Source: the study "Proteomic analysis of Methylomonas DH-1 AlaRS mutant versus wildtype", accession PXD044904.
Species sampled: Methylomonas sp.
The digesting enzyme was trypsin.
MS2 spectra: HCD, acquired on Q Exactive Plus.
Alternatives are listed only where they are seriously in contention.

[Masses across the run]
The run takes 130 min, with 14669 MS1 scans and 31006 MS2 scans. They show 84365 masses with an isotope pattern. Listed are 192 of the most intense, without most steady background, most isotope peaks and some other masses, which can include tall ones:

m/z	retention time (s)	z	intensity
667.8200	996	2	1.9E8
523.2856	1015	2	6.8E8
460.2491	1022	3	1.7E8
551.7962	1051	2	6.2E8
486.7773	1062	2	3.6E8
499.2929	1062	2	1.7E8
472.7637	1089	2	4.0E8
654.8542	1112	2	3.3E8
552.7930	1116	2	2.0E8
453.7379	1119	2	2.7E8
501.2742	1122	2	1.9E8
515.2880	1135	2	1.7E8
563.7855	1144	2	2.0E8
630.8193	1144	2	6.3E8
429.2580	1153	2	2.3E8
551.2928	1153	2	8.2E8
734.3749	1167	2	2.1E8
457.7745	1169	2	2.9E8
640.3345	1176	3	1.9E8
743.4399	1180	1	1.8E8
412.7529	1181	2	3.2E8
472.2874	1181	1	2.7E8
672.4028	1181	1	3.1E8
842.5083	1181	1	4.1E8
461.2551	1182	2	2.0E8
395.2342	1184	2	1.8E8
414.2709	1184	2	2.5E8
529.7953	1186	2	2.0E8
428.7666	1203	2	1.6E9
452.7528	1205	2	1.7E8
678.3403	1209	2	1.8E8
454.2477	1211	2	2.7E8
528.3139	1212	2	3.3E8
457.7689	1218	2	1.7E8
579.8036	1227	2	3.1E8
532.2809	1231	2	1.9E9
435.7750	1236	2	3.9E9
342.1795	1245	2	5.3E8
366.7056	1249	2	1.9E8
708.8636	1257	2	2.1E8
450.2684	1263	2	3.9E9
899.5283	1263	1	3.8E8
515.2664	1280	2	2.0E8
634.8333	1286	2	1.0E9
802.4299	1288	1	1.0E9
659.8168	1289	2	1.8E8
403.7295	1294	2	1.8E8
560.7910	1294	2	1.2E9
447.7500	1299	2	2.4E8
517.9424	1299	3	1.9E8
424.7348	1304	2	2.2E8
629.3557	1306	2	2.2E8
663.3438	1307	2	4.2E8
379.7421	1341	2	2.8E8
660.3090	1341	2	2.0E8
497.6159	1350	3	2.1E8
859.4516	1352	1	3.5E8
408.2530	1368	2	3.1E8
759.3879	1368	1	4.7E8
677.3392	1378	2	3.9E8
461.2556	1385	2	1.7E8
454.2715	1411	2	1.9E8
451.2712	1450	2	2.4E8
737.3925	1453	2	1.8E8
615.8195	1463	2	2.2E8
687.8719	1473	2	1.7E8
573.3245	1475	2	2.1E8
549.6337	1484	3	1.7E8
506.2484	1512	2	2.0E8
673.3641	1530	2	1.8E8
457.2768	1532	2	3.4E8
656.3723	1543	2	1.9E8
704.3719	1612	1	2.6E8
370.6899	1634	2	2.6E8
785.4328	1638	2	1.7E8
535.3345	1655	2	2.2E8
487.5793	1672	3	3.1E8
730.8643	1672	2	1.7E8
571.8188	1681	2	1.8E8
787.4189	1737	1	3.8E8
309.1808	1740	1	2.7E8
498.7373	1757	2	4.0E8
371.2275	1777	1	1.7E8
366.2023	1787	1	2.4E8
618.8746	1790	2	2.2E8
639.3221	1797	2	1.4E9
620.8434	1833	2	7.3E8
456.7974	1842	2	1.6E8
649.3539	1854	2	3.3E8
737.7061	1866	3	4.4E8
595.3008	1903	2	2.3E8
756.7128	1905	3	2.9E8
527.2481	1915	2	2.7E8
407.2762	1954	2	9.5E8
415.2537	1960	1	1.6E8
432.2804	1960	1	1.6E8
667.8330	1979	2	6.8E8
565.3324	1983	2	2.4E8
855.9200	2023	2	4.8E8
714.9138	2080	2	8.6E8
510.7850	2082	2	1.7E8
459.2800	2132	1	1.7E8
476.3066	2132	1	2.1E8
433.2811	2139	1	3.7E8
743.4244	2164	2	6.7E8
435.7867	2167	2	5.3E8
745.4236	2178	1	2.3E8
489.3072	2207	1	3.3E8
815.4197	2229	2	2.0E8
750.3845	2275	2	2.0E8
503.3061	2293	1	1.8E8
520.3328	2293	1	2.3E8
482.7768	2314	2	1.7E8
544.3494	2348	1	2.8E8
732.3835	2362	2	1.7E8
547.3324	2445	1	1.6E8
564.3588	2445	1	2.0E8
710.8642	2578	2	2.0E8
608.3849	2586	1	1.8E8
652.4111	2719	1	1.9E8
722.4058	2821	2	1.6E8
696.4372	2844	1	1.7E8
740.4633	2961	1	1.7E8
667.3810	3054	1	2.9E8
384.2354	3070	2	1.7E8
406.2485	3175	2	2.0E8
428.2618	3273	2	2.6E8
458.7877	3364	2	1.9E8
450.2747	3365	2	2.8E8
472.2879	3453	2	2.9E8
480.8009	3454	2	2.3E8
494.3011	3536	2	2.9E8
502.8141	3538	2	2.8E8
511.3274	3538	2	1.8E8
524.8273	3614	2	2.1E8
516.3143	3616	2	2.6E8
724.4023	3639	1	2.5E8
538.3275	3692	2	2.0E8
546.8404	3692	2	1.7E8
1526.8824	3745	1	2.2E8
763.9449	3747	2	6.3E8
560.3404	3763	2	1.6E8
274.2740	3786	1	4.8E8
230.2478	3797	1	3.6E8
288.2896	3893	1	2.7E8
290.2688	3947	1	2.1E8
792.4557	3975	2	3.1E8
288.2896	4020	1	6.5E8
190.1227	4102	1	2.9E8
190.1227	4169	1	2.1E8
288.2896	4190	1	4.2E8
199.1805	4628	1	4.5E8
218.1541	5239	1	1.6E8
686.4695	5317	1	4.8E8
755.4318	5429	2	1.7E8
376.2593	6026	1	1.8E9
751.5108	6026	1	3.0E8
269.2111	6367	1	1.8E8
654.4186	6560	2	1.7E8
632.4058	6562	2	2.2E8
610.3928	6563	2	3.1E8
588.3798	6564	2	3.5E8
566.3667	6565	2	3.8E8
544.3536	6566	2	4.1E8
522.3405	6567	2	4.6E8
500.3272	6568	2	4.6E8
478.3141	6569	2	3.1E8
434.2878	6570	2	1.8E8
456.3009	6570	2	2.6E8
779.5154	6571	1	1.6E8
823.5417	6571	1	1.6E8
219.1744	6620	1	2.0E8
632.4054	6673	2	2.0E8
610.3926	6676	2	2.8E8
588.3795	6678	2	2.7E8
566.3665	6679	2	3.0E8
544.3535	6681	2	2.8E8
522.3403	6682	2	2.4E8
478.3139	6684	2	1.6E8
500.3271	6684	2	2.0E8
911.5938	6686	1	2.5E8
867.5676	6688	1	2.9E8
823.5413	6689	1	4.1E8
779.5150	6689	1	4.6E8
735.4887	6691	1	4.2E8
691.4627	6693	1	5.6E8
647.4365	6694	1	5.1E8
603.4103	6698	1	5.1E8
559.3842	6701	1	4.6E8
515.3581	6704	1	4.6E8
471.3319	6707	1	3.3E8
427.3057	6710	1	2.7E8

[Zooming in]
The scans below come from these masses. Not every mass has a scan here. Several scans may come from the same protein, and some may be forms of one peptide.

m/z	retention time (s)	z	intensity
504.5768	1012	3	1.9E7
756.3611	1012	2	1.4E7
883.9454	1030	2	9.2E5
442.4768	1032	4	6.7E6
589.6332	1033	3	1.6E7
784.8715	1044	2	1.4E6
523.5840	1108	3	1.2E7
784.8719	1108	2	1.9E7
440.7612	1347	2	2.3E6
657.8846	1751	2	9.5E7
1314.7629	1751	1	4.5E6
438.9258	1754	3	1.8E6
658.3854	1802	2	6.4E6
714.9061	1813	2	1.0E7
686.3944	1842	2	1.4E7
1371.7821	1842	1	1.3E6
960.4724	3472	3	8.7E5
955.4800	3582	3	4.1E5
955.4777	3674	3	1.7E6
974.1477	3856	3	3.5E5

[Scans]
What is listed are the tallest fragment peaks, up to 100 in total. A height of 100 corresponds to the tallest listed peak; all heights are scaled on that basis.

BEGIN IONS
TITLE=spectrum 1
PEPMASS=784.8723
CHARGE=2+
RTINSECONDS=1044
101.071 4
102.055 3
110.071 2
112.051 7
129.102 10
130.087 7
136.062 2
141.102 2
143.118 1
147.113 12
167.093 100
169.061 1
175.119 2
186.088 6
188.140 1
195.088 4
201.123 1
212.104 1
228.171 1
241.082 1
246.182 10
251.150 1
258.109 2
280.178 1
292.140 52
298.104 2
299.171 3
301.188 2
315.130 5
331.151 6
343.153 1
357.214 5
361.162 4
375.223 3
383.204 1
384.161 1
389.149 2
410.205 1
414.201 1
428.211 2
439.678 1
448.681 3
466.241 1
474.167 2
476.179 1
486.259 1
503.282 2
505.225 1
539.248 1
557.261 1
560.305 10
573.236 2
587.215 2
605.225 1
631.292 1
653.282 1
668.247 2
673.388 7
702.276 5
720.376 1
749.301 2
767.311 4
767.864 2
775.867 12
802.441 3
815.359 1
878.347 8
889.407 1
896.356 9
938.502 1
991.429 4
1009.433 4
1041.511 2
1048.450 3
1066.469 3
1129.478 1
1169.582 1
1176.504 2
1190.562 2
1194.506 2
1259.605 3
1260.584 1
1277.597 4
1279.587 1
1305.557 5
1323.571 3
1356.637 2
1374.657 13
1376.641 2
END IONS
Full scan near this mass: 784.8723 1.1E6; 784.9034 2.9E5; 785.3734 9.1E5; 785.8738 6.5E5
Identified fragments:
* 147.113 = y1
* 246.182 = y2
* 375.223 = y3
* 503.282 = y4
* 560.305 = y5
* 673.388 = y6
* 802.441 = y7
* 1190.562 = y10
* 1277.597 = y11
* 1374.657 = y12
* 292.140 = b2
* 668.247 = b5
* 767.311 = b6
* 384.161 = b6++
* 896.356 = b7
* 448.681 = b7++
* 1009.433 = b8
* 505.225 = b8++
* 1066.469 = b9
* 1194.506 = b10
* 1323.571 = b11
* 129.102 = y1-H2O
* 130.087 = y1-NH3
* 228.171 = y2-H2O
* 357.214 = y3-H2O
* 486.259 = y4-NH3
* 1259.605 = y11-H2O
* 1260.584 = y11-NH3
* 1356.637 = y12-H2O
* 361.162 = b3-H2O
* 749.301 = b6-H2O
* 878.347 = b7-H2O
* 439.678 = b7-H2O++
* 991.429 = b8-H2O
* 1048.450 = b9-H2O
* 1176.504 = b10-H2O
* 1305.557 = b11-H2O
* 653.282 = b11-H2O++
* 167.093 = a1
* 775.867 = p-H2O++
* 186.088 = int. GQ
* 258.109 = int. QE
* 299.171 = int. IGQ
* 315.130 = int. GQE
* 389.149 = int. EC[Carbamidomethyl]V
* 414.201 = int. GQEV
* 428.211 = int. EIGQ
* 474.167 = int. PSEC[Carbamidomethyl]
* 476.179 = int. SEC[Carbamidomethyl]V
* 573.236 = int. PSEC[Carbamidomethyl]V
* 702.276 = int. PSEC[Carbamidomethyl]VE
* 101.071 = Imm-Q
* 102.055 = Imm-E
* 110.071 = Imm-H
Best hit: H[Carbamidomethyl]PSEC[Carbamidomethyl]VEIGQEVK
Probability: 0.80
Runners-up: [Carbamidomethyl]-HPSEC[Carbamidomethyl]VEIGQEVK (0.10)
Too few site-determining ions to place the modification firmly.
Source protein: 30S ribosomal protein S1 (rpsA, A0A177N734, Methylomonas koyamae)

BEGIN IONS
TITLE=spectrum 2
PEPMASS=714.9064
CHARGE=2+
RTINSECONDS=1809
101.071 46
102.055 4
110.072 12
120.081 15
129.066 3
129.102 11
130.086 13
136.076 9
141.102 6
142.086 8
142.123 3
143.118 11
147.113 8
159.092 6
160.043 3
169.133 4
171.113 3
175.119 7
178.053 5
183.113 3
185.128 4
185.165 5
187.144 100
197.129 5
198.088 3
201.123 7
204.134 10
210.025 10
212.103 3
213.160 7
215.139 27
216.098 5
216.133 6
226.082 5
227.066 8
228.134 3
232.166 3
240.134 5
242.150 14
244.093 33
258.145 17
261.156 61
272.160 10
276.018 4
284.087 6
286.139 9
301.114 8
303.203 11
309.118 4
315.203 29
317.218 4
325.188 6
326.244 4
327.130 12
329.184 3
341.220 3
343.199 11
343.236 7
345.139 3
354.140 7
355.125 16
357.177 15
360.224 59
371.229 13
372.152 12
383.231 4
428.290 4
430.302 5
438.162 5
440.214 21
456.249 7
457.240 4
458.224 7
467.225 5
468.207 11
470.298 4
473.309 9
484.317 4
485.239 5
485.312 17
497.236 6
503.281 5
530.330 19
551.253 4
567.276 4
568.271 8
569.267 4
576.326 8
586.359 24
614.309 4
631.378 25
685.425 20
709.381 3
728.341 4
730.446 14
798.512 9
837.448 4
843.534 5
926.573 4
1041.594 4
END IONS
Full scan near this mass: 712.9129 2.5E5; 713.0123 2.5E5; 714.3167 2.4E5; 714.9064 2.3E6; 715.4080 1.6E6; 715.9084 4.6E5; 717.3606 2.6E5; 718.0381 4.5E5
Identified fragments:
* 261.156 = y2
* 360.224 = y3
* 473.309 = y4
* 530.330 = y5
* 631.378 = y6
* 730.446 = y7
* 843.534 = y8
* 215.139 = b2
* 343.199 = b3
* 458.224 = b4
* 197.129 = b2-H2O
* 325.188 = b3-H2O
* 440.214 = b4-H2O
* 497.236 = b5-H2O
* 568.271 = b6-H2O
* 187.144 = a2
* 315.203 = a3
* 240.134 = int. VTG-H2O
* 242.150 = int. GAI
* 244.093 = int. DGA
* 258.145 = int. VTG
* 272.160 = int. TGI
* 301.114 = int. QDG
* 341.220 = int. GAIV
* 357.177 = int. LQD
* 371.229 = int. IVTG
* 372.152 = int. QDGA
* 101.071 = Imm-Q
Best hit: TLQDGAIVTGIVKN
Probability: 0.99
Runners-up: none close
Source protein: 30S ribosomal protein S1 (rpsA, A0A177N734, Methylomonas koyamae)

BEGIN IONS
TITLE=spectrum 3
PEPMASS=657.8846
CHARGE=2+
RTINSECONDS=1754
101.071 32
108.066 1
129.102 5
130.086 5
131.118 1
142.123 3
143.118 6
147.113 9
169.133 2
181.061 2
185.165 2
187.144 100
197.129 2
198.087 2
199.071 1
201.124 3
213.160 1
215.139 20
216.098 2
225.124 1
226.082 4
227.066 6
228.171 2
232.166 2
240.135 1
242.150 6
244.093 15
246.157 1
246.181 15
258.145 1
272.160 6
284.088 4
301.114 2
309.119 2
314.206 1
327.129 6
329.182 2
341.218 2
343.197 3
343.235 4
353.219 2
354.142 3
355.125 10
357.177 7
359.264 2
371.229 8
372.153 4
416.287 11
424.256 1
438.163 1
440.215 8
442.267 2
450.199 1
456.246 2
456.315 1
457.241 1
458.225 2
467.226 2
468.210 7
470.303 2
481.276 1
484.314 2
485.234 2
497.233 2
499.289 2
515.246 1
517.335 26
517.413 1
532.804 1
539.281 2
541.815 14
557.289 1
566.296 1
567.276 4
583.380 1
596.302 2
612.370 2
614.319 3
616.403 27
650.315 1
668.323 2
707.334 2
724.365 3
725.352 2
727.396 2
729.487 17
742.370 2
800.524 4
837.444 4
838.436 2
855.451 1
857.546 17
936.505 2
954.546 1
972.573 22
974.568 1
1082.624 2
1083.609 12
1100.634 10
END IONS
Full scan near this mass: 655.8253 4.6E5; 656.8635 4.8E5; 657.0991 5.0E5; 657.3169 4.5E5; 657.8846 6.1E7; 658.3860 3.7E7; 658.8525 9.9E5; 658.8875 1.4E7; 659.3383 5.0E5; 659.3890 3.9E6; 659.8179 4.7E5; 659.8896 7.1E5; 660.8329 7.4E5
Compared with scan 2, this peptide measures about 114.04 Da lighter. Shared peaks include that scan's b2, b3 and b4. Moved by the same mass: scan 2's y2 to 147.113 (y1 here), y3 to 246.181 (y2 here), y4 to 359.264 (y3 here), y5 to 416.287 (y4 here), y6 to 517.335 (y5 here).
Identified fragments:
* 147.113 = y1
* 246.181 = y2
* 359.264 = y3
* 416.287 = y4
* 517.335 = y5
* 616.403 = y6
* 729.487 = y7
* 800.524 = y8
* 857.546 = y9
* 972.573 = y10
* 1100.634 = y11
* 215.139 = b2
* 343.197 = b3
* 458.225 = b4
* 515.246 = b5
* 129.102 = y1-H2O
* 130.086 = y1-NH3
* 228.171 = y2-H2O
* 1082.624 = y11-H2O
* 1083.609 = y11-NH3
* 541.815 = y11-H2O++
* 197.129 = b2-H2O
* 440.215 = b4-H2O
* 497.233 = b5-H2O
* 187.144 = a2
* 185.165 = int. IV-CO
* 201.124 = int. VT
* 213.160 = int. IV
* 216.098 = int. QD-CO
* 240.135 = int. VTG-H2O
* 242.150 = int. LQ
* 244.093 = int. QD
* 258.145 = int. VTG
* 272.160 = int. TGI
* 301.114 = int. QDG
* 314.206 = int. IVT
* 341.218 = int. GAIV
* 357.177 = int. LQD
* 371.229 = int. IVTG
* 372.153 = int. QDGA
* 101.071 = Imm-Q
Best hit: TLQDGAIVTGIVK
Probability: 0.99
Runners-up: none close
Source protein: 30S ribosomal protein S1 (rpsA, A0A177N734, Methylomonas koyamae)

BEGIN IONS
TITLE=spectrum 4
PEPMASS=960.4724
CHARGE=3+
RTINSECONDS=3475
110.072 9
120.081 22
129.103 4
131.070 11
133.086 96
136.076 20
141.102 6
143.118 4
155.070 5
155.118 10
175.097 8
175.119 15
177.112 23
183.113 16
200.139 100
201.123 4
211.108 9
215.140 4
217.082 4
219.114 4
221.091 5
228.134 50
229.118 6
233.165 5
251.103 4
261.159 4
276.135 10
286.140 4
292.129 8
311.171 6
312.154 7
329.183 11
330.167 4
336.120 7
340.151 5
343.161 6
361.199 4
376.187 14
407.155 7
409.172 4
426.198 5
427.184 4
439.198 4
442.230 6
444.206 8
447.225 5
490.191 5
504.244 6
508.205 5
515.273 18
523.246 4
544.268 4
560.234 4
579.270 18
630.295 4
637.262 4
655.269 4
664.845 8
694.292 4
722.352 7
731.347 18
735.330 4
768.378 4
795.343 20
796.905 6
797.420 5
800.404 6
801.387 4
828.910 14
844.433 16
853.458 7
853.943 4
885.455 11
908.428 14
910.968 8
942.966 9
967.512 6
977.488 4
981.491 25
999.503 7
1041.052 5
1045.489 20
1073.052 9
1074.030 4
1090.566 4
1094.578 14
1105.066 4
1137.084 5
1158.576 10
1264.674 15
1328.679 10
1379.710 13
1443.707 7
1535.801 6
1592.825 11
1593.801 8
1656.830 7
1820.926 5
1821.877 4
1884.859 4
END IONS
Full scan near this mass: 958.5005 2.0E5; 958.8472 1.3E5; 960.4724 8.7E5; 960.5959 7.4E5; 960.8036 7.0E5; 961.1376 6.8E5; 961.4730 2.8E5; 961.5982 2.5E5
Identified fragments:
* 175.119 = y1
* 361.199 = y2
* 579.270 = y4
* 694.292 = y5
* 795.343 = y6
* 908.428 = y7
* 1045.489 = y8
* 523.246 = y8++
* 1158.576 = y9
* 1328.679 = y11
* 664.845 = y11++
* 1443.707 = y12
* 722.352 = y12++
* 800.404 = y14++
* 1656.830 = y15
* 828.910 = y15++
* 885.455 = y16++
* 942.966 = y17++
* 999.503 = y18++
* 1073.052 = y19++
* 1137.084 = y21++
* 228.134 = b2
* 329.183 = b3
* 444.206 = b4
* 735.330 = b7
* 515.273 = y4-CH4SO
* 630.295 = y5-CH4SO
* 731.347 = y6-CH4SO
* 844.433 = y7-CH4SO
* 981.491 = y8-CH4SO
* 1094.578 = y9-CH4SO
* 1264.674 = y11-CH4SO
* 1379.710 = y12-CH4SO
* 1535.801 = y14-CH4SO
* 1592.825 = y15-CH4SO
* 853.458 = y16-CH4SO++
* 1820.926 = y17-CH4SO
* 910.968 = y17-CH4SO++
* 967.512 = y18-CH4SO++
* 1041.052 = y19-CH4SO++
* 211.108 = b2-NH3
* 311.171 = b3-H2O
* 312.154 = b3-NH3
* 426.198 = b4-H2O
* 427.184 = b4-NH3
* 977.488 = b9-H2O
* 200.139 = a2
* 201.123 = int. ID-CO
* 215.140 = int. LT
* 217.082 = int. TD
* 219.114 = int. AF
* 221.091 = int. YG
* 229.118 = int. ID
* 233.165 = int. FI-CO
* 261.159 = int. FI
* 276.135 = int. GAF
* 286.140 = int. DLG
* 292.129 = int. YGA
* 330.167 = int. LTD
* 336.120 = int. DYG
* 343.161 = int. DLGG
* 376.187 = int. FID
* 407.155 = int. DYGA
* 439.198 = int. YGAF
* 447.225 = int. AFID
* 110.072 = Imm-H
* 120.081 = Imm-F
* 136.076 = Imm-Y
Best hit: NLTDYGAFIDLGGVDGLLHITDM[Oxidation]AWR
Probability: 0.99
Runners-up: none close
Source protein: 30S ribosomal protein S1 (rpsA, A0A177N734, Methylomonas koyamae)

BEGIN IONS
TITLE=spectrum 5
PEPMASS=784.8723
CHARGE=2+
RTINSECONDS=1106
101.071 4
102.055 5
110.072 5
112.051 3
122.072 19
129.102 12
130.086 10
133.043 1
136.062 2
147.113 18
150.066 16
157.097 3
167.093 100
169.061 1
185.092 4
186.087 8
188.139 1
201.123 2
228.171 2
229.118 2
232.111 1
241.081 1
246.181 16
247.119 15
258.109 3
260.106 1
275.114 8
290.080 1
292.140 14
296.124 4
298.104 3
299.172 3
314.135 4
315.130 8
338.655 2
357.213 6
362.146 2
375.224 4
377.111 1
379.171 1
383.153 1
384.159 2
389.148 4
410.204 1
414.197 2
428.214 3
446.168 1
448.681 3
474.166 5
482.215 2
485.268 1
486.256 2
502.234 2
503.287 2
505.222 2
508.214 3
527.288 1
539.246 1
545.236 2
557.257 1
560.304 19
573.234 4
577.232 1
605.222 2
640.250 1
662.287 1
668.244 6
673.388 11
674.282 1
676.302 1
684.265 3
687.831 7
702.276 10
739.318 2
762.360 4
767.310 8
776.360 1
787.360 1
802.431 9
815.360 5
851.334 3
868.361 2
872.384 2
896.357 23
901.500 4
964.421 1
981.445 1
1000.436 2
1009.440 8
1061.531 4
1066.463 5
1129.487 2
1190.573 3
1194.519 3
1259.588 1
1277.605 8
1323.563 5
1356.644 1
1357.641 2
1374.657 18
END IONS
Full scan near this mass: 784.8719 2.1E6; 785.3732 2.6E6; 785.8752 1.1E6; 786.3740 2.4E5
Identified fragments:
* 147.113 = y1
* 246.181 = y2
* 375.224 = y3
* 503.287 = y4
* 560.304 = y5
* 673.388 = y6
* 802.431 = y7
* 901.500 = y8
* 1061.531 = y9
* 1190.573 = y10
* 1277.605 = y11
* 1374.657 = y12
* 687.831 = y12++
* 292.140 = b2
* 379.171 = b3
* 508.214 = b4
* 668.244 = b5
* 767.310 = b6
* 384.159 = b6++
* 896.357 = b7
* 448.681 = b7++
* 1009.440 = b8
* 505.222 = b8++
* 1066.463 = b9
* 1194.519 = b10
* 1323.563 = b11
* 662.287 = b11++
* 129.102 = y1-H2O
* 130.086 = y1-NH3
* 228.171 = y2-H2O
* 357.213 = y3-H2O
* 485.268 = y4-H2O
* 486.256 = y4-NH3
* 1259.588 = y11-H2O
* 1356.644 = y12-H2O
* 1357.641 = y12-NH3
* 167.093 = a1
* 640.250 = a5
* 739.318 = a6
* 868.361 = a7
* 981.445 = a8
* 776.360 = p-NH3++
* 157.097 = int. PS-CO
* 185.092 = int. PS
* 186.087 = int. GQ
* 201.123 = int. VE-CO
* 229.118 = int. VE
* 232.111 = int. C[Carbamidomethyl]V-CO
* 258.109 = int. QE
* 260.106 = int. C[Carbamidomethyl]V
* 290.080 = int. EC[Carbamidomethyl]
* 296.124 = int. PSE-H2O
* 299.172 = int. IGQ
* 314.135 = int. PSE
* 315.130 = int. GQE
* 377.111 = int. SEC[Carbamidomethyl]
* 389.148 = int. EC[Carbamidomethyl]V
* 414.197 = int. GQEV
* 428.214 = int. EIGQ
* 474.166 = int. PSEC[Carbamidomethyl]
* 502.234 = int. C[Carbamidomethyl]VEI
* 573.234 = int. PSEC[Carbamidomethyl]V
* 702.276 = int. PSEC[Carbamidomethyl]VE
* 101.071 = Imm-Q
* 102.055 = Imm-E
* 110.072 = Imm-H
* 133.043 = Imm-C(cam)
Best hit: H[Carbamidomethyl]PSEC[Carbamidomethyl]VEIGQEVK
Probability: 0.80
Runners-up: [Carbamidomethyl]-HPSEC[Carbamidomethyl]VEIGQEVK (0.10)
Too few site-determining ions to place the modification firmly.
Source protein: 30S ribosomal protein S1 (rpsA, A0A177N734, Methylomonas koyamae)

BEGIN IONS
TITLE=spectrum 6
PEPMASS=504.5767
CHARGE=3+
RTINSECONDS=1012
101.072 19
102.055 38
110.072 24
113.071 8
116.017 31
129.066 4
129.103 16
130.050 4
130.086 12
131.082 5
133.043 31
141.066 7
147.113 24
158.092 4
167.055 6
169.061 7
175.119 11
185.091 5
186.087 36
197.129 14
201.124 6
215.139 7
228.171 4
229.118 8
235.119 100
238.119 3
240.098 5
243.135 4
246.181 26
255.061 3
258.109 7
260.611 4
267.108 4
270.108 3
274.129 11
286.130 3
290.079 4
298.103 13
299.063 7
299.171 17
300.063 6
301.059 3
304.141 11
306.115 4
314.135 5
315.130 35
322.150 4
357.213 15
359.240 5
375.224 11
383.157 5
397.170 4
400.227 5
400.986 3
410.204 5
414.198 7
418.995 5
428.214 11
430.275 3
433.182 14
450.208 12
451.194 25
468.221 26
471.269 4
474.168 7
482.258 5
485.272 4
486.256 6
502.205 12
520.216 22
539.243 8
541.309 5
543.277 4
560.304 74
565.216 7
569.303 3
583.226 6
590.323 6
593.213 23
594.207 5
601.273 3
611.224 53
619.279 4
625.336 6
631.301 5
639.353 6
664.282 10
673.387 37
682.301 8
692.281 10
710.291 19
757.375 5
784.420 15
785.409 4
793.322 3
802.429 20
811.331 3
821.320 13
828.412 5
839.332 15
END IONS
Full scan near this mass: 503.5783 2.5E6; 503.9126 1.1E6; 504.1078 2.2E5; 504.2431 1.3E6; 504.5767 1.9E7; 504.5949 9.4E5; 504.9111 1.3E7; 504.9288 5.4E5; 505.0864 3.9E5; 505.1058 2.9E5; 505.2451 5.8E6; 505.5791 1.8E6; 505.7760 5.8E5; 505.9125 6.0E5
Identified fragments:
* 147.113 = y1
* 246.181 = y2
* 375.224 = y3
* 560.304 = y5
* 673.387 = y6
* 802.429 = y7
* 235.119 = b2
* 322.150 = b3
* 451.194 = b4
* 611.224 = b5
* 306.115 = b5++
* 710.291 = b6
* 839.332 = b7
* 129.103 = y1-H2O
* 130.086 = y1-NH3
* 228.171 = y2-H2O
* 357.213 = y3-H2O
* 485.272 = y4-H2O
* 486.256 = y4-NH3
* 543.277 = y5-NH3
* 784.420 = y7-H2O
* 785.409 = y7-NH3
* 304.141 = b3-H2O
* 433.182 = b4-H2O
* 593.213 = b5-H2O
* 692.281 = b6-H2O
* 821.320 = b7-H2O
* 583.226 = a5
* 682.301 = a6
* 158.092 = int. GQ-CO
* 185.091 = int. PS
* 186.087 = int. GQ
* 201.124 = int. VE-CO
* 215.139 = int. EI-CO
* 229.118 = int. VE
* 240.098 = int. QE-H2O
* 243.135 = int. EI
* 258.109 = int. QE
* 290.079 = int. EC[Carbamidomethyl]
* 299.171 = int. IGQ
* 314.135 = int. PSE
* 315.130 = int. GQE
* 414.198 = int. GQEV
* 428.214 = int. EIGQ
* 474.168 = int. PSEC[Carbamidomethyl]
* 101.072 = Imm-Q
* 102.055 = Imm-E
* 110.072 = Imm-H
* 133.043 = Imm-C(cam)
Best hit: HPSEC[Carbamidomethyl]VEIGQEVK
Probability: 0.99
Runners-up: none close
Source protein: 30S ribosomal protein S1 (rpsA, A0A177N734, Methylomonas koyamae)

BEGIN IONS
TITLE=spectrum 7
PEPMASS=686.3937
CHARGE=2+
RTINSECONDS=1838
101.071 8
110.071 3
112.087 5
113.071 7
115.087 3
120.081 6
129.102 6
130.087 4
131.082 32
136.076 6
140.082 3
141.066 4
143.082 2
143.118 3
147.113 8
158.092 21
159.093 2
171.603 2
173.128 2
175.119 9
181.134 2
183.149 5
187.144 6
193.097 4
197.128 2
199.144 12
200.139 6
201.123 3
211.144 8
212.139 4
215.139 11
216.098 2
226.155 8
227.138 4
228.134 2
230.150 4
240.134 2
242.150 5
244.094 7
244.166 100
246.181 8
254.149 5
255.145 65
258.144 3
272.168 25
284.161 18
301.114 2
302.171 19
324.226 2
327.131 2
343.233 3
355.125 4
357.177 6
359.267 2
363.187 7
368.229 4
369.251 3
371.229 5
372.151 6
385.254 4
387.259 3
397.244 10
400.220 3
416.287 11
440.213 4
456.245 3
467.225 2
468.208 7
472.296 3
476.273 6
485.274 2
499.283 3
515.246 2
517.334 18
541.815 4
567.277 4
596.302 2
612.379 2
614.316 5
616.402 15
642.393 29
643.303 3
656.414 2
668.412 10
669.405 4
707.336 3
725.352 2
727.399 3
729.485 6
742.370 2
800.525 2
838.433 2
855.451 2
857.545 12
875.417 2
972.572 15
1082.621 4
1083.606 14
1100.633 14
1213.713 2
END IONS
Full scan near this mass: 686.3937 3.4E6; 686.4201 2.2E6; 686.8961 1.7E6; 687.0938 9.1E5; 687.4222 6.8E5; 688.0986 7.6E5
Relative to scan 3, the neutral mass is about 57.02 Da heavier. Shared peaks include scan 3's y4, y5, y6, y7, y8, y9, y10 and y11. Moved by the same mass: that scan's b3 to 400.220, b4 to 515.246.
Identified fragments:
* 147.113 = y1
* 246.181 = y2
* 359.267 = y3
* 416.287 = y4
* 517.334 = y5
* 616.402 = y6
* 729.485 = y7
* 800.525 = y8
* 857.545 = y9
* 972.572 = y10
* 1100.633 = y11
* 1213.713 = y12
* 400.220 = b3
* 515.246 = b4
* 643.303 = b6
* 855.451 = b8
* 129.102 = y1-H2O
* 130.087 = y1-NH3
* 1082.621 = y11-H2O
* 1083.606 = y11-NH3
* 541.815 = y11-H2O++
* 254.149 = b2-H2O
* 838.433 = b8-NH3
* 131.082 = a1
* 244.166 = a2
* 240.134 = int. VTG-H2O
* 242.150 = int. GAI
* 244.094 = int. DGA
* 258.144 = int. VTG
* 301.114 = int. QDG
* 357.177 = int. LQD
* 371.229 = int. IVTG
* 372.151 = int. QDGA
* 101.071 = Imm-Q
Best hit: [Carbamidomethyl]-TLQDGAIVTGIVK
Probability: 0.85
Runners-up: none close
Source protein: 30S ribosomal protein S1 (rpsA, A0A177N734, Methylomonas koyamae)

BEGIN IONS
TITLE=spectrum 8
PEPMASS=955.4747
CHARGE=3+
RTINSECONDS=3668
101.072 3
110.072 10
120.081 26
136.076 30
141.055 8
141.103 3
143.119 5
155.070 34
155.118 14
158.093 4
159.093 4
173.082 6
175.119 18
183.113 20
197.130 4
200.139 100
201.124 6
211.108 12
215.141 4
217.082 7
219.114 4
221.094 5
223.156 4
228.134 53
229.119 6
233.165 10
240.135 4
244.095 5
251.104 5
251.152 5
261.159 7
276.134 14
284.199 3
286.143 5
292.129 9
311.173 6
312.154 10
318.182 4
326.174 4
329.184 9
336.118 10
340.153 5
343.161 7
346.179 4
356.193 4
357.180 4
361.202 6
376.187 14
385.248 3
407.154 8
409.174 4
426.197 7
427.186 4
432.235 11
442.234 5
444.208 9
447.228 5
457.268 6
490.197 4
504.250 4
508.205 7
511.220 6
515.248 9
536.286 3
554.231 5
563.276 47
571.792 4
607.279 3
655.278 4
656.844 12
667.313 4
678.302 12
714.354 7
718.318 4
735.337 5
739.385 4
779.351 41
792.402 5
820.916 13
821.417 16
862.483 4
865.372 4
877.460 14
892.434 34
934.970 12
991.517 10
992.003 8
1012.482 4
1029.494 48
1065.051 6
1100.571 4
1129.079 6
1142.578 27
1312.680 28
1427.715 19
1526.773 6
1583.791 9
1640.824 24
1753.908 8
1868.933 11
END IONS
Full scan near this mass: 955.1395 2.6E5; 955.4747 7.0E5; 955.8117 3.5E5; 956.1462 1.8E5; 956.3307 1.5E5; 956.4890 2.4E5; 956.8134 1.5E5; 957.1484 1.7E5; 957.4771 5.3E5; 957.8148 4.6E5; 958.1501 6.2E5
Identified fragments:
* 175.119 = y1
* 361.202 = y2
* 432.235 = y3
* 563.276 = y4
* 678.302 = y5
* 779.351 = y6
* 892.434 = y7
* 1029.494 = y8
* 515.248 = y8++
* 1142.578 = y9
* 571.792 = y9++
* 1312.680 = y11
* 656.844 = y11++
* 1427.715 = y12
* 714.354 = y12++
* 1526.773 = y13
* 1583.791 = y14
* 792.402 = y14++
* 1640.824 = y15
* 820.916 = y15++
* 1753.908 = y16
* 877.460 = y16++
* 1868.933 = y17
* 934.970 = y17++
* 991.517 = y18++
* 1065.051 = y19++
* 1100.571 = y20++
* 1129.079 = y21++
* 228.134 = b2
* 329.184 = b3
* 444.208 = b4
* 607.279 = b5
* 735.337 = b7
* 158.093 = y1-NH3
* 211.108 = b2-NH3
* 311.173 = b3-H2O
* 312.154 = b3-NH3
* 426.197 = b4-H2O
* 427.186 = b4-NH3
* 865.372 = b8-NH3
* 200.139 = a2
* 197.130 = int. LT-H2O
* 201.124 = int. ID-CO
* 215.141 = int. LT
* 217.082 = int. TD
* 219.114 = int. AF
* 221.094 = int. YG
* 223.156 = int. LH-CO
* 229.119 = int. ID
* 233.165 = int. FI-CO
* 251.152 = int. LH
* 261.159 = int. FI
* 276.134 = int. GAF
* 284.199 = int. GLL
* 292.129 = int. YGA
* 336.118 = int. DYG
* 343.161 = int. DLGG
* 376.187 = int. FID
* 407.154 = int. DYGA
* 447.228 = int. AFID
* 110.072 = Imm-H
* 120.081 = Imm-F
* 136.076 = Imm-Y
* 159.093 = Imm-W
* 821.417 = y15++ M+1
Best hit: NLTDYGAFIDLGGVDGLLHITDMAWR isolated at M+1
Probability: 0.99
Runners-up: none close
Source protein: 30S ribosomal protein S1 (rpsA, A0A177N734, Methylomonas koyamae)

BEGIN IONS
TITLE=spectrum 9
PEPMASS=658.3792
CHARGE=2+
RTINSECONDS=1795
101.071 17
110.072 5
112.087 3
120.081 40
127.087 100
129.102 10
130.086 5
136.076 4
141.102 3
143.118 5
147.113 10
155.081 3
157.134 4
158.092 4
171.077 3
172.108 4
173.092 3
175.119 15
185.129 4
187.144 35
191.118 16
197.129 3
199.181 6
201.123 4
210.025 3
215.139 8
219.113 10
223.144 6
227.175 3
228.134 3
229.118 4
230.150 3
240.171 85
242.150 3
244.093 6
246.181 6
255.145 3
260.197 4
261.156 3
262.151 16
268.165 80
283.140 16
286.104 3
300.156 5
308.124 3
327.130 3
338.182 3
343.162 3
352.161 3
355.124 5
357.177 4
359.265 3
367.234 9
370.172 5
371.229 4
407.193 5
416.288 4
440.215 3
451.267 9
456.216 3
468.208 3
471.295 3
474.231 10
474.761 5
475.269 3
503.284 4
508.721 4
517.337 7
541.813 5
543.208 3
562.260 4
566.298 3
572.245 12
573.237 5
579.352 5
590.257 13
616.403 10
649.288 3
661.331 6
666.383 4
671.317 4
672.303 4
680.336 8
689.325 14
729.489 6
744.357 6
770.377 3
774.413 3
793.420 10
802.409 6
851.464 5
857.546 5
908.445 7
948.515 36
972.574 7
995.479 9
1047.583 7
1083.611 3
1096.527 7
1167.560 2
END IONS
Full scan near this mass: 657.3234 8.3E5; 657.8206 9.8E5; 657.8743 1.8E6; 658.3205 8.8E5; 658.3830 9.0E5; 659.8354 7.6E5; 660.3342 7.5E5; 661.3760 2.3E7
Compared with scan 3, this peptide measures about 0.99 Da heavier. Recurring here: that scan's y2, y3, y4, y5, y6, y7, y9 and y10.
Identified fragments:
* 147.113 = y1
* 246.181 = y2
* 359.265 = y3
* 416.288 = y4
* 517.337 = y5
* 616.403 = y6
* 729.489 = y7
* 857.546 = y9
* 972.574 = y10
* 215.139 = b2
* 129.102 = y1-H2O
* 130.086 = y1-NH3
* 1083.611 = y11-H2O
* 197.129 = b2-H2O
* 187.144 = a2
Best hit: TLQ[Deamidated]DGAIVTGIVK
Probability: 0.65
Runners-up: TLQDGAIVTGIVK isolated at M+1 (0.25)
A deamidated peptide is hard to tell from a heavier isotope of the unmodified one.
Source protein: 30S ribosomal protein S1 (rpsA, A0A177N734, Methylomonas koyamae)

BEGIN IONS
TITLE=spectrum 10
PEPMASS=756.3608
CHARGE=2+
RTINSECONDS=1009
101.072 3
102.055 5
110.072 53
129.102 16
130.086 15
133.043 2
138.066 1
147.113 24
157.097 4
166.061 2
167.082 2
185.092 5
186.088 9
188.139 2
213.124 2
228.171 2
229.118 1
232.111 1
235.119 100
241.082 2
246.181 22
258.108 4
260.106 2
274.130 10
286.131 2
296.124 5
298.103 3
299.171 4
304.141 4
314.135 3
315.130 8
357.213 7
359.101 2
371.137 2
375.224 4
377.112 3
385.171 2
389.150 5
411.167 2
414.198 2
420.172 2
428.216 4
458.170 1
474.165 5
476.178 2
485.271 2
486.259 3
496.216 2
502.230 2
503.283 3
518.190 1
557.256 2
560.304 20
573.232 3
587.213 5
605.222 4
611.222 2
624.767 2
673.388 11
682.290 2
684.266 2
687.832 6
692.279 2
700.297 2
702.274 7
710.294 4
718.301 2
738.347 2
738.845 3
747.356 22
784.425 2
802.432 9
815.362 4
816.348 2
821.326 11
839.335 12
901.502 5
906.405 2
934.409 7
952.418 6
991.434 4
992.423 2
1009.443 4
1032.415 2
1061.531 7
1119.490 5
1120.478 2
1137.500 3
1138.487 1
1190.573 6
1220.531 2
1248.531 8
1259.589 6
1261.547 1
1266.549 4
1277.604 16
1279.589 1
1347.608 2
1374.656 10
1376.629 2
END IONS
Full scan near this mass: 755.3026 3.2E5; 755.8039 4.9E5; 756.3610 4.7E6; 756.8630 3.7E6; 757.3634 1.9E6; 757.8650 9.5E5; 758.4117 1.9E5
The same neutral mass as scan 6, at another charge and at about the same time. Shared peaks include that scan's b6, b7, y1, y2, y3, y5, y6 and y7.
Identified fragments:
* 147.113 = y1
* 246.181 = y2
* 375.224 = y3
* 503.283 = y4
* 560.304 = y5
* 673.388 = y6
* 802.432 = y7
* 901.502 = y8
* 1061.531 = y9
* 1190.573 = y10
* 1277.604 = y11
* 1374.656 = y12
* 687.832 = y12++
* 235.119 = b2
* 611.222 = b5
* 710.294 = b6
* 839.335 = b7
* 420.172 = b7++
* 952.418 = b8
* 1009.443 = b9
* 1137.500 = b10
* 1266.549 = b11
* 129.102 = y1-H2O
* 130.086 = y1-NH3
* 228.171 = y2-H2O
* 357.213 = y3-H2O
* 485.271 = y4-H2O
* 486.259 = y4-NH3
* 784.425 = y7-H2O
* 1259.589 = y11-H2O
* 304.141 = b3-H2O
* 692.279 = b6-H2O
* 821.326 = b7-H2O
* 411.167 = b7-H2O++
* 934.409 = b8-H2O
* 991.434 = b9-H2O
* 496.216 = b9-H2O++
* 1119.490 = b10-H2O
* 1120.478 = b10-NH3
* 1248.531 = b11-H2O
* 624.767 = b11-H2O++
* 1347.608 = b12-H2O
* 747.356 = p-H2O++
* 157.097 = int. PS-CO
* 167.082 = int. PS-H2O
* 185.092 = int. PS
* 186.088 = int. GQ
* 229.118 = int. VE
* 232.111 = int. C[Carbamidomethyl]V-CO
* 258.108 = int. QE
* 260.106 = int. C[Carbamidomethyl]V
* 296.124 = int. PSE-H2O
* 299.171 = int. IGQ
* 314.135 = int. PSE
* 315.130 = int. GQE
* 359.101 = int. SEC[Carbamidomethyl]-H2O
* 371.137 = int. EC[Carbamidomethyl]V-H2O
* 377.112 = int. SEC[Carbamidomethyl]
* 389.150 = int. EC[Carbamidomethyl]V
* 414.198 = int. GQEV
* 428.216 = int. EIGQ
* 474.165 = int. PSEC[Carbamidomethyl]
* 476.178 = int. SEC[Carbamidomethyl]V
* 502.230 = int. C[Carbamidomethyl]VEI
* 518.190 = int. EC[Carbamidomethyl]VE
* 573.232 = int. PSEC[Carbamidomethyl]V
* 702.274 = int. PSEC[Carbamidomethyl]VE
* 101.072 = Imm-Q
* 102.055 = Imm-E
* 110.072 = Imm-H
* 133.043 = Imm-C(cam)
Best hit: HPSEC[Carbamidomethyl]VEIGQEVK
Probability: 0.99
Runners-up: none close
Source protein: 30S ribosomal protein S1 (rpsA, A0A177N734, Methylomonas koyamae)

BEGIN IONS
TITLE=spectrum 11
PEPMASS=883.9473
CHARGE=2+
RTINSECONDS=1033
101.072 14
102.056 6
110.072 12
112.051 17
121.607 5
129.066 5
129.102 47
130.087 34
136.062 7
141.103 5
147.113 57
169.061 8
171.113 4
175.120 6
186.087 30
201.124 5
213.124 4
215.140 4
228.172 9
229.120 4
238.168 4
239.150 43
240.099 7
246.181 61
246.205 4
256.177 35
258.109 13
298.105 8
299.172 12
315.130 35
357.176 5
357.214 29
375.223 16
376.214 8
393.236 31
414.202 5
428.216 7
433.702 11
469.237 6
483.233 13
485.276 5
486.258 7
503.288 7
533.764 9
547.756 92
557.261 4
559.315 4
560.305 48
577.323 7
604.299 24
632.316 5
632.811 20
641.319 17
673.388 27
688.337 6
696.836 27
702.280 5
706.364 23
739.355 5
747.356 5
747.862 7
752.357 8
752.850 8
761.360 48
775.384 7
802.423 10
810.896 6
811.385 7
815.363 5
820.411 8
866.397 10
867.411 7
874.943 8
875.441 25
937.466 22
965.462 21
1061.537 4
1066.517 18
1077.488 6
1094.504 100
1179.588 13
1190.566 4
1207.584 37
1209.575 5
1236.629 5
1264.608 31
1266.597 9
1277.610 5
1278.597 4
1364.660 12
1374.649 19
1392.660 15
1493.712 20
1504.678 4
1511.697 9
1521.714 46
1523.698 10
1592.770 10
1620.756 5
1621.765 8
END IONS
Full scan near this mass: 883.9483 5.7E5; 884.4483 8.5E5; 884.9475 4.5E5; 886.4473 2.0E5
Relative to scan 6, this peptide measures about 255.17 Da heavier. Recurring here: that scan's y1, y2, y3, y5, y6 and y7. Shifted by that mass, divided by the ion's charge: scan 6's b3 to 577.323 (b5 here), b4 to 706.364 (b6 here), b5 to 866.397 (b7 here), b5++ to 433.702 (b7++ here), b6 to 965.462 (b8 here).
Identified fragments:
* 147.113 = y1
* 246.181 = y2
* 375.223 = y3
* 503.288 = y4
* 560.305 = y5
* 673.388 = y6
* 802.423 = y7
* 1061.537 = y9
* 1190.566 = y10
* 1277.610 = y11
* 1374.649 = y12
* 1511.697 = y13
* 256.177 = b2
* 393.236 = b3
* 577.323 = b5
* 706.364 = b6
* 866.397 = b7
* 433.702 = b7++
* 965.462 = b8
* 483.233 = b8++
* 1094.504 = b9
* 547.756 = b9++
* 1207.584 = b10
* 604.299 = b10++
* 1264.608 = b11
* 632.811 = b11++
* 1392.660 = b12
* 696.836 = b12++
* 1521.714 = b13
* 761.360 = b13++
* 1620.756 = b14
* 810.896 = b14++
* 129.102 = y1-H2O
* 130.087 = y1-NH3
* 228.172 = y2-H2O
* 357.214 = y3-H2O
* 485.276 = y4-H2O
* 486.258 = y4-NH3
* 1493.712 = y13-H2O
* 747.356 = y13-H2O++
* 238.168 = b2-H2O
* 239.150 = b2-NH3
* 376.214 = b3-NH3
* 559.315 = b5-H2O
* 1077.488 = b9-NH3
* 688.337 = b12-NH3++
* 1504.678 = b13-NH3
* 752.357 = b13-H2O++
* 752.850 = b13-NH3++
* 937.466 = a8
* 1066.517 = a9
* 1179.588 = a10
* 874.943 = p-H2O++
* 875.441 = p-NH3++
* 171.113 = int. IG
* 186.087 = int. GQ
* 201.124 = int. VE-CO
* 229.120 = int. VE
* 240.099 = int. QE-H2O
* 258.109 = int. QE
* 299.172 = int. IGQ
* 315.130 = int. GQE
* 357.176 = int. QEV
* 428.216 = int. EIGQ
* 702.280 = int. PSEC[Carbamidomethyl]VE
* 101.072 = Imm-Q
* 102.056 = Imm-E
* 110.072 = Imm-H
* 747.862 = y13-H2O++ M+1
* 1621.765 = b14 M+1
Best hit: VRHPSEC[Carbamidomethyl]VEIGQEVK
Probability: 0.99
Runners-up: none close
Source protein: 30S ribosomal protein S1 (rpsA, A0A177N734, Methylomonas koyamae)

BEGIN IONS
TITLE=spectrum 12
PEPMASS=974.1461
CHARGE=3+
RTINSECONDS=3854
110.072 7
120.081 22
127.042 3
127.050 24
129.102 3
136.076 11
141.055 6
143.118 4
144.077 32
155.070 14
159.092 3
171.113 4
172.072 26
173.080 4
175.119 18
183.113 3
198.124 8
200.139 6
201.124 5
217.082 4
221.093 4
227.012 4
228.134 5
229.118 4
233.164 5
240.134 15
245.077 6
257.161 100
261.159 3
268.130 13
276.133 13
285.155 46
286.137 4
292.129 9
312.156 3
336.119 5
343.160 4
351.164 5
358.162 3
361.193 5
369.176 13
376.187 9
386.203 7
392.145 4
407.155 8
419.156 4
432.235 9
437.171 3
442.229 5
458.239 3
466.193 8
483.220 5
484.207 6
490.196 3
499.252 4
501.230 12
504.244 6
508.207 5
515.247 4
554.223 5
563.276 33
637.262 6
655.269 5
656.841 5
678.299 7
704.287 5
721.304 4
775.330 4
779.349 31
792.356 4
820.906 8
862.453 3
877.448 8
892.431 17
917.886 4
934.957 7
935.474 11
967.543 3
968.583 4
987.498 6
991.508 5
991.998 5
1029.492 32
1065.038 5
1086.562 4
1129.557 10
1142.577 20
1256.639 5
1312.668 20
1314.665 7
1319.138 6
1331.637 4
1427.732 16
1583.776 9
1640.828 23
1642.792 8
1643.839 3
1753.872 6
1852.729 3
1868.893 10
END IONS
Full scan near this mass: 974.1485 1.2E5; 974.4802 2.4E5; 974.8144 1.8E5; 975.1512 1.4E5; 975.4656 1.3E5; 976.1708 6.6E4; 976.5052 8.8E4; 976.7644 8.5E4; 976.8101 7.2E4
Compared with scan 4, the neutral mass is about 41.02 Da heavier. The peaks in common include scan 4's y1 and y2. Shifted by that mass, divided by the ion's charge: that scan's y14++ to 820.906 (y15++ here).
Identified fragments:
* 175.119 = y1
* 361.193 = y2
* 432.235 = y3
* 563.276 = y4
* 678.299 = y5
* 779.349 = y6
* 892.431 = y7
* 1029.492 = y8
* 515.247 = y8++
* 1142.577 = y9
* 1312.668 = y11
* 656.841 = y11++
* 1427.732 = y12
* 1583.776 = y14
* 1640.828 = y15
* 820.906 = y15++
* 1753.872 = y16
* 877.448 = y16++
* 934.957 = y17++
* 991.508 = y18++
* 1065.038 = y19++
* 172.072 = b1
* 285.155 = b2
* 386.203 = b3
* 501.230 = b4
* 721.304 = b6
* 792.356 = b7
* 268.130 = b2-NH3
* 369.176 = b3-NH3
* 483.220 = b4-H2O
* 484.207 = b4-NH3
* 704.287 = b6-NH3
* 775.330 = b7-NH3
* 144.077 = a1
* 257.161 = a2
* 143.118 = int. LG-CO
* 171.113 = int. LG
* 201.124 = int. ID-CO
* 217.082 = int. TD
* 221.093 = int. YG
* 228.134 = int. LGG
* 229.118 = int. ID
* 233.164 = int. FI-CO
* 261.159 = int. FI
* 276.133 = int. GAF
* 286.137 = int. DLG
* 292.129 = int. YGA
* 336.119 = int. DYG
* 343.160 = int. DLGG
* 376.187 = int. FID
* 407.155 = int. DYGA
* 419.156 = int. TDMA
* 110.072 = Imm-H
* 120.081 = Imm-F
* 136.076 = Imm-Y
* 159.092 = Imm-W
Best hit: [Carbamidomethyl]-NLTDYGAFIDLGGVDGLLHITDMAWR
Probability: 0.85
Runners-up: none close
Source protein: 30S ribosomal protein S1 (rpsA, A0A177N734, Methylomonas koyamae)

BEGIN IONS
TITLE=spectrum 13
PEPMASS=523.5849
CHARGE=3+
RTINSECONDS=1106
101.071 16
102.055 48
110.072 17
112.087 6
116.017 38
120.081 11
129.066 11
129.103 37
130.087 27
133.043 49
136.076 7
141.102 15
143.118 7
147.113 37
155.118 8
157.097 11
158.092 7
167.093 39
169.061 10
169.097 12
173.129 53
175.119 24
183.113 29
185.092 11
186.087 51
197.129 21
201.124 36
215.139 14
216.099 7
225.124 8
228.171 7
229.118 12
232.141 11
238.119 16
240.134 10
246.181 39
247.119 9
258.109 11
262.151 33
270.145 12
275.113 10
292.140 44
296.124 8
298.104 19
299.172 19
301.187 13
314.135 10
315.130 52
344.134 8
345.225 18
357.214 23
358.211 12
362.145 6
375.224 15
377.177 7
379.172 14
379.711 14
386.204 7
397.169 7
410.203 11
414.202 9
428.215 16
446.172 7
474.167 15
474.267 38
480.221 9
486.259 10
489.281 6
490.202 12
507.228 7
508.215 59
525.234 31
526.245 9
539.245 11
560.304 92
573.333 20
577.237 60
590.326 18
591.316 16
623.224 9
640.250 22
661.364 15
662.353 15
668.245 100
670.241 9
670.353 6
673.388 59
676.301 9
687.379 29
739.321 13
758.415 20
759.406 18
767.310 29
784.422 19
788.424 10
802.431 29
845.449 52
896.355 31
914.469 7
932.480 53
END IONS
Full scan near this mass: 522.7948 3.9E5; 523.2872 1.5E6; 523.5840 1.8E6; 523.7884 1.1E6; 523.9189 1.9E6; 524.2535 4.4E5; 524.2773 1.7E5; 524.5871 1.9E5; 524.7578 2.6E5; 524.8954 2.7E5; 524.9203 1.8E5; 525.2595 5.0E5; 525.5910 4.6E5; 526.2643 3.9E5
Identified fragments:
* 147.113 = y1
* 246.181 = y2
* 375.224 = y3
* 560.304 = y5
* 673.388 = y6
* 802.431 = y7
* 292.140 = b2
* 379.172 = b3
* 508.215 = b4
* 668.245 = b5
* 767.310 = b6
* 896.355 = b7
* 129.103 = y1-H2O
* 130.087 = y1-NH3
* 228.171 = y2-H2O
* 357.214 = y3-H2O
* 486.259 = y4-NH3
* 784.422 = y7-H2O
* 490.202 = b4-H2O
* 167.093 = a1
* 480.221 = a4
* 640.250 = a5
* 739.321 = a6
* 296.124 = int. PSE-H2O
* 299.172 = int. IGQ
* 314.135 = int. PSE
* 315.130 = int. GQE
* 428.215 = int. EIGQ
* 474.167 = int. PSEC[Carbamidomethyl]
* 101.071 = Imm-Q
* 102.055 = Imm-E
* 110.072 = Imm-H
* 133.043 = Imm-C(cam)
Best hit: H[Carbamidomethyl]PSEC[Carbamidomethyl]VEIGQEVK
Probability: 0.40
Runners-up: [Carbamidomethyl]-HPSEC[Carbamidomethyl]VEIGQEVK (0.25)
Too few site-determining ions to place the modification firmly.
Source protein: 30S ribosomal protein S1 (rpsA, A0A177N734, Methylomonas koyamae), if the peptide is right

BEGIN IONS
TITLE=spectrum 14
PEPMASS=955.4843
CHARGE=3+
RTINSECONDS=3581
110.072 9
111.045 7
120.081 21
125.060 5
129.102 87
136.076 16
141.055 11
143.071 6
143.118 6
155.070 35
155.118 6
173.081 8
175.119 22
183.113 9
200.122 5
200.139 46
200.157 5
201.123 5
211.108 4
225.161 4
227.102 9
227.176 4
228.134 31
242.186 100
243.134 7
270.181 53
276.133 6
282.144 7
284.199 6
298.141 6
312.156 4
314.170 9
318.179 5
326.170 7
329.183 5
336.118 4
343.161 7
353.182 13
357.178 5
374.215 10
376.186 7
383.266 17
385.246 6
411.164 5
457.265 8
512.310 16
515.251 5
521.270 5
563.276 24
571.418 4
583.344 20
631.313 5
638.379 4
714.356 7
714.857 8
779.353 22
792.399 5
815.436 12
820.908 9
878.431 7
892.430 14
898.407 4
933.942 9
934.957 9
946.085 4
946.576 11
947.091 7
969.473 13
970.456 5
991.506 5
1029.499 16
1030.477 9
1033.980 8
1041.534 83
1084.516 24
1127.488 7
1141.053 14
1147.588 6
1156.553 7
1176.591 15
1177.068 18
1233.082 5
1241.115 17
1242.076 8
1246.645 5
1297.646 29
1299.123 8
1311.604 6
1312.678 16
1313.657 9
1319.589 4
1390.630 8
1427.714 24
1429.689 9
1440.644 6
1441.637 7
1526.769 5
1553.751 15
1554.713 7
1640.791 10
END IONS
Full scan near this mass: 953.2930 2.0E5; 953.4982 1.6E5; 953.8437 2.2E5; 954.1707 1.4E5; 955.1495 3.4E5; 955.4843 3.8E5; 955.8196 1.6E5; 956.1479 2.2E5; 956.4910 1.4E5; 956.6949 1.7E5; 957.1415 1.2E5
Identified fragments:
* 175.119 = y1
* 563.276 = y4
* 282.144 = y4++
* 779.353 = y6
* 892.430 = y7
* 1029.499 = y8
* 515.251 = y8++
* 1312.678 = y11
* 1427.714 = y12
* 714.356 = y12++
* 1526.769 = y13
* 792.399 = y14++
* 1640.791 = y15
* 820.908 = y15++
* 934.957 = y17++
* 991.506 = y18++
* 228.134 = b2
* 329.183 = b3
* 211.108 = b2-NH3
* 312.156 = b3-NH3
* 200.139 = a2
* 276.133 = int. GAF
* 284.199 = int. GLL
* 336.118 = int. DYG
* 343.161 = int. DLGG
* 376.186 = int. FID
* 110.072 = Imm-H
* 120.081 = Imm-F
* 136.076 = Imm-Y
* 714.857 = y12++ M+1
Best hit: NLTDYGAFIDLGGVDGLLHITDMAWR isolated at M+1
Probability: 0.90
Runners-up: none close
Source protein: 30S ribosomal protein S1 (rpsA, A0A177N734, Methylomonas koyamae)

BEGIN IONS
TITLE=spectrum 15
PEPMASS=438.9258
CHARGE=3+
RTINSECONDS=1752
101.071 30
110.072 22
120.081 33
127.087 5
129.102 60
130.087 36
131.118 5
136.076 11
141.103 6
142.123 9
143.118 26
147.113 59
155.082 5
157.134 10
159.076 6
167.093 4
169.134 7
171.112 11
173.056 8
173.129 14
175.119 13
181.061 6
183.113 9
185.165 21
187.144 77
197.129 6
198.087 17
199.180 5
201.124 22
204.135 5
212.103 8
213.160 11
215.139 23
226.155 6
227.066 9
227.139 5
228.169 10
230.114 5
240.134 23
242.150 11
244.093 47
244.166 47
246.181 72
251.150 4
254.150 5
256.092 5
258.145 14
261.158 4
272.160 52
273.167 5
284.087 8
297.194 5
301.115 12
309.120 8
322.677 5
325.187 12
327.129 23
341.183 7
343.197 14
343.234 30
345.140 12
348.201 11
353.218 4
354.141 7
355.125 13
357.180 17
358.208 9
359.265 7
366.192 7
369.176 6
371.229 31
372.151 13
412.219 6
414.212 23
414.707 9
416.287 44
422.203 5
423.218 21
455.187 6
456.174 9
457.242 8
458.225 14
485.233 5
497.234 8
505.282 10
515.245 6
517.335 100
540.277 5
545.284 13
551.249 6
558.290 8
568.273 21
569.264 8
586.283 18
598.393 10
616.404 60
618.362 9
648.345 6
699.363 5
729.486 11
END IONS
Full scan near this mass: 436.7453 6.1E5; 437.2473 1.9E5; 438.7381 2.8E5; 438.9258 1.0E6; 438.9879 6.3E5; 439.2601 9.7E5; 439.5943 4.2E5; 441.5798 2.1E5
Same neutral mass as scan 3, in a different charge state and at about the same time. Recurring here: scan 3's b5, y1, y2, y3, y4, y5, y6 and y7.
Identified fragments:
* 147.113 = y1
* 246.181 = y2
* 359.265 = y3
* 416.287 = y4
* 517.335 = y5
* 616.404 = y6
* 729.486 = y7
* 215.139 = b2
* 343.197 = b3
* 458.225 = b4
* 515.245 = b5
* 586.283 = b6
* 699.363 = b7
* 129.102 = y1-H2O
* 130.087 = y1-NH3
* 228.169 = y2-H2O
* 598.393 = y6-H2O
* 197.129 = b2-H2O
* 325.187 = b3-H2O
* 497.234 = b5-H2O
* 568.273 = b6-H2O
* 187.144 = a2
* 558.290 = a6
* 240.134 = int. VTG-H2O
* 242.150 = int. GAI
* 244.093 = int. DGA
* 254.150 = int. TGI-H2O
* 258.145 = int. VTG
* 272.160 = int. TGI
* 301.115 = int. QDG
* 357.180 = int. LQD
* 371.229 = int. IVTG
* 372.151 = int. QDGA
* 101.071 = Imm-Q
Best hit: TLQDGAIVTGIVK
Probability: 0.99
Runners-up: none close
Source protein: 30S ribosomal protein S1 (rpsA, A0A177N734, Methylomonas koyamae)

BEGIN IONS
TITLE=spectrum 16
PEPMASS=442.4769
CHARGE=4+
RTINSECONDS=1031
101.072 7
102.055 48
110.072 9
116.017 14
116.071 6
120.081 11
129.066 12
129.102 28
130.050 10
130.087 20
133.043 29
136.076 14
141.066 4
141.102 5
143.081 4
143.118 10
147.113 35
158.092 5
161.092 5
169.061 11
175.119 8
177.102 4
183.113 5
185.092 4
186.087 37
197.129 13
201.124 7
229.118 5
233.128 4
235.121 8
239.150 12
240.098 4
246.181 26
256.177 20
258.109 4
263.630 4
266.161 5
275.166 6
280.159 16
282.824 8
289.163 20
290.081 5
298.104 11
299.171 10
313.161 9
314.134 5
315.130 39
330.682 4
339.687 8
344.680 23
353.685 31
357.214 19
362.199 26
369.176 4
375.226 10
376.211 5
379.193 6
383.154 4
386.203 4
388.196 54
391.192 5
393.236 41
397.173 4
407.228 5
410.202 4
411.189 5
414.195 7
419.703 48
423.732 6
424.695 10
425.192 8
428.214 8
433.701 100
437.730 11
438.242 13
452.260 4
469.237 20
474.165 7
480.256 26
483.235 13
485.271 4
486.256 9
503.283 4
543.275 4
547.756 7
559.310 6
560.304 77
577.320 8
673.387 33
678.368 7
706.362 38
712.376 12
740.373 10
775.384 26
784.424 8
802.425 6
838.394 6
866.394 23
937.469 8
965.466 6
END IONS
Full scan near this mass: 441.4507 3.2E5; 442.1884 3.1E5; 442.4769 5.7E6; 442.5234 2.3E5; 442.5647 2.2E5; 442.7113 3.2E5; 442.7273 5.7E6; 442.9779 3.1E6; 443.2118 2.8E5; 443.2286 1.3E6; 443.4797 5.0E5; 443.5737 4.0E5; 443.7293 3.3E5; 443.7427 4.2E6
The same neutral mass as scan 11, in a different charge state and at about the same time. Recurring here: that scan's b9++, y1, y2, y3, y4, y5, y6 and y7.
Identified fragments:
* 147.113 = y1
* 246.181 = y2
* 375.226 = y3
* 503.283 = y4
* 560.304 = y5
* 673.387 = y6
* 802.425 = y7
* 256.177 = b2
* 393.236 = b3
* 577.320 = b5
* 289.163 = b5++
* 706.362 = b6
* 353.685 = b6++
* 866.394 = b7
* 433.701 = b7++
* 965.466 = b8
* 483.235 = b8++
* 547.756 = b9++
* 129.102 = y1-H2O
* 130.087 = y1-NH3
* 357.214 = y3-H2O
* 485.271 = y4-H2O
* 486.256 = y4-NH3
* 543.275 = y5-NH3
* 784.424 = y7-H2O
* 239.150 = b2-NH3
* 120.081 = b2-NH3++
* 376.211 = b3-NH3
* 559.310 = b5-H2O
* 280.159 = b5-H2O++
* 344.680 = b6-H2O++
* 424.695 = b7-H2O++
* 425.192 = b7-NH3++
* 678.368 = a6
* 838.394 = a7
* 937.469 = a8
* 158.092 = int. GQ-CO
* 185.092 = int. PS
* 186.087 = int. GQ
* 201.124 = int. VE-CO
* 229.118 = int. VE
* 235.121 = int. HP
* 240.098 = int. QE-H2O
* 258.109 = int. QE
* 290.081 = int. EC[Carbamidomethyl]
* 299.171 = int. IGQ
* 314.134 = int. PSE
* 315.130 = int. GQE
* 414.195 = int. GQEV
* 428.214 = int. EIGQ
* 474.165 = int. PSEC[Carbamidomethyl]
* 101.072 = Imm-Q
* 102.055 = Imm-E
* 110.072 = Imm-H
* 133.043 = Imm-C(cam)
Best hit: VRHPSEC[Carbamidomethyl]VEIGQEVK
Probability: 0.99
Runners-up: none close
Source protein: 30S ribosomal protein S1 (rpsA, A0A177N734, Methylomonas koyamae)

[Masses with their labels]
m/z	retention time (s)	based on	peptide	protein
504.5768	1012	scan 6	HPSEC[Carbamidomethyl]VEIGQEVK	rpsA
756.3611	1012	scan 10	HPSEC[Carbamidomethyl]VEIGQEVK	rpsA
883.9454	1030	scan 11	VRHPSEC[Carbamidomethyl]VEIGQEVK	rpsA
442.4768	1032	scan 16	VRHPSEC[Carbamidomethyl]VEIGQEVK	rpsA
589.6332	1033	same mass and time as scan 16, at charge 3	VRHPSEC[Carbamidomethyl]VEIGQEVK	rpsA
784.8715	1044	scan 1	H[Carbamidomethyl]PSEC[Carbamidomethyl]VEIGQEVK (site uncertain)	rpsA
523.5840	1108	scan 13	H[Carbamidomethyl]PSEC[Carbamidomethyl]VEIGQEVK (only a guess)	rpsA, if the peptide is right
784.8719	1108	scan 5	H[Carbamidomethyl]PSEC[Carbamidomethyl]VEIGQEVK (site uncertain)	rpsA
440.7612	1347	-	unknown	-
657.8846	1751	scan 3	TLQDGAIVTGIVK	rpsA
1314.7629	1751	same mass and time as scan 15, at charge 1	TLQDGAIVTGIVK	rpsA
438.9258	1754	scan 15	TLQDGAIVTGIVK	rpsA
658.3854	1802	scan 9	TLQ[Deamidated]DGAIVTGIVK (uncertain)	rpsA
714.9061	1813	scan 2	TLQDGAIVTGIVKN	rpsA
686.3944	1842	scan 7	[Carbamidomethyl]-TLQDGAIVTGIVK	rpsA
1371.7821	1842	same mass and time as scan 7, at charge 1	[Carbamidomethyl]-TLQDGAIVTGIVK	rpsA
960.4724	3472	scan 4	NLTDYGAFIDLGGVDGLLHITDM[Oxidation]AWR	rpsA
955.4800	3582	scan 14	NLTDYGAFIDLGGVDGLLHITDMAWR isolated at M+1	rpsA
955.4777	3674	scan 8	NLTDYGAFIDLGGVDGLLHITDMAWR isolated at M+1	rpsA
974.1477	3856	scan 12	[Carbamidomethyl]-NLTDYGAFIDLGGVDGLLHITDMAWR	rpsA

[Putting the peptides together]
- Scans 1, 2, 3, 4, 5, 6, 7, 8, 9, 10, 11, 12, 14, 15 and 16: 5 peptides of 30S ribosomal protein S1 (rpsA, A0A177N734, Methylomonas koyamae). These scans cover residues 188-226 and 228-242 of its 553 residues. Scan 13 may belong here too.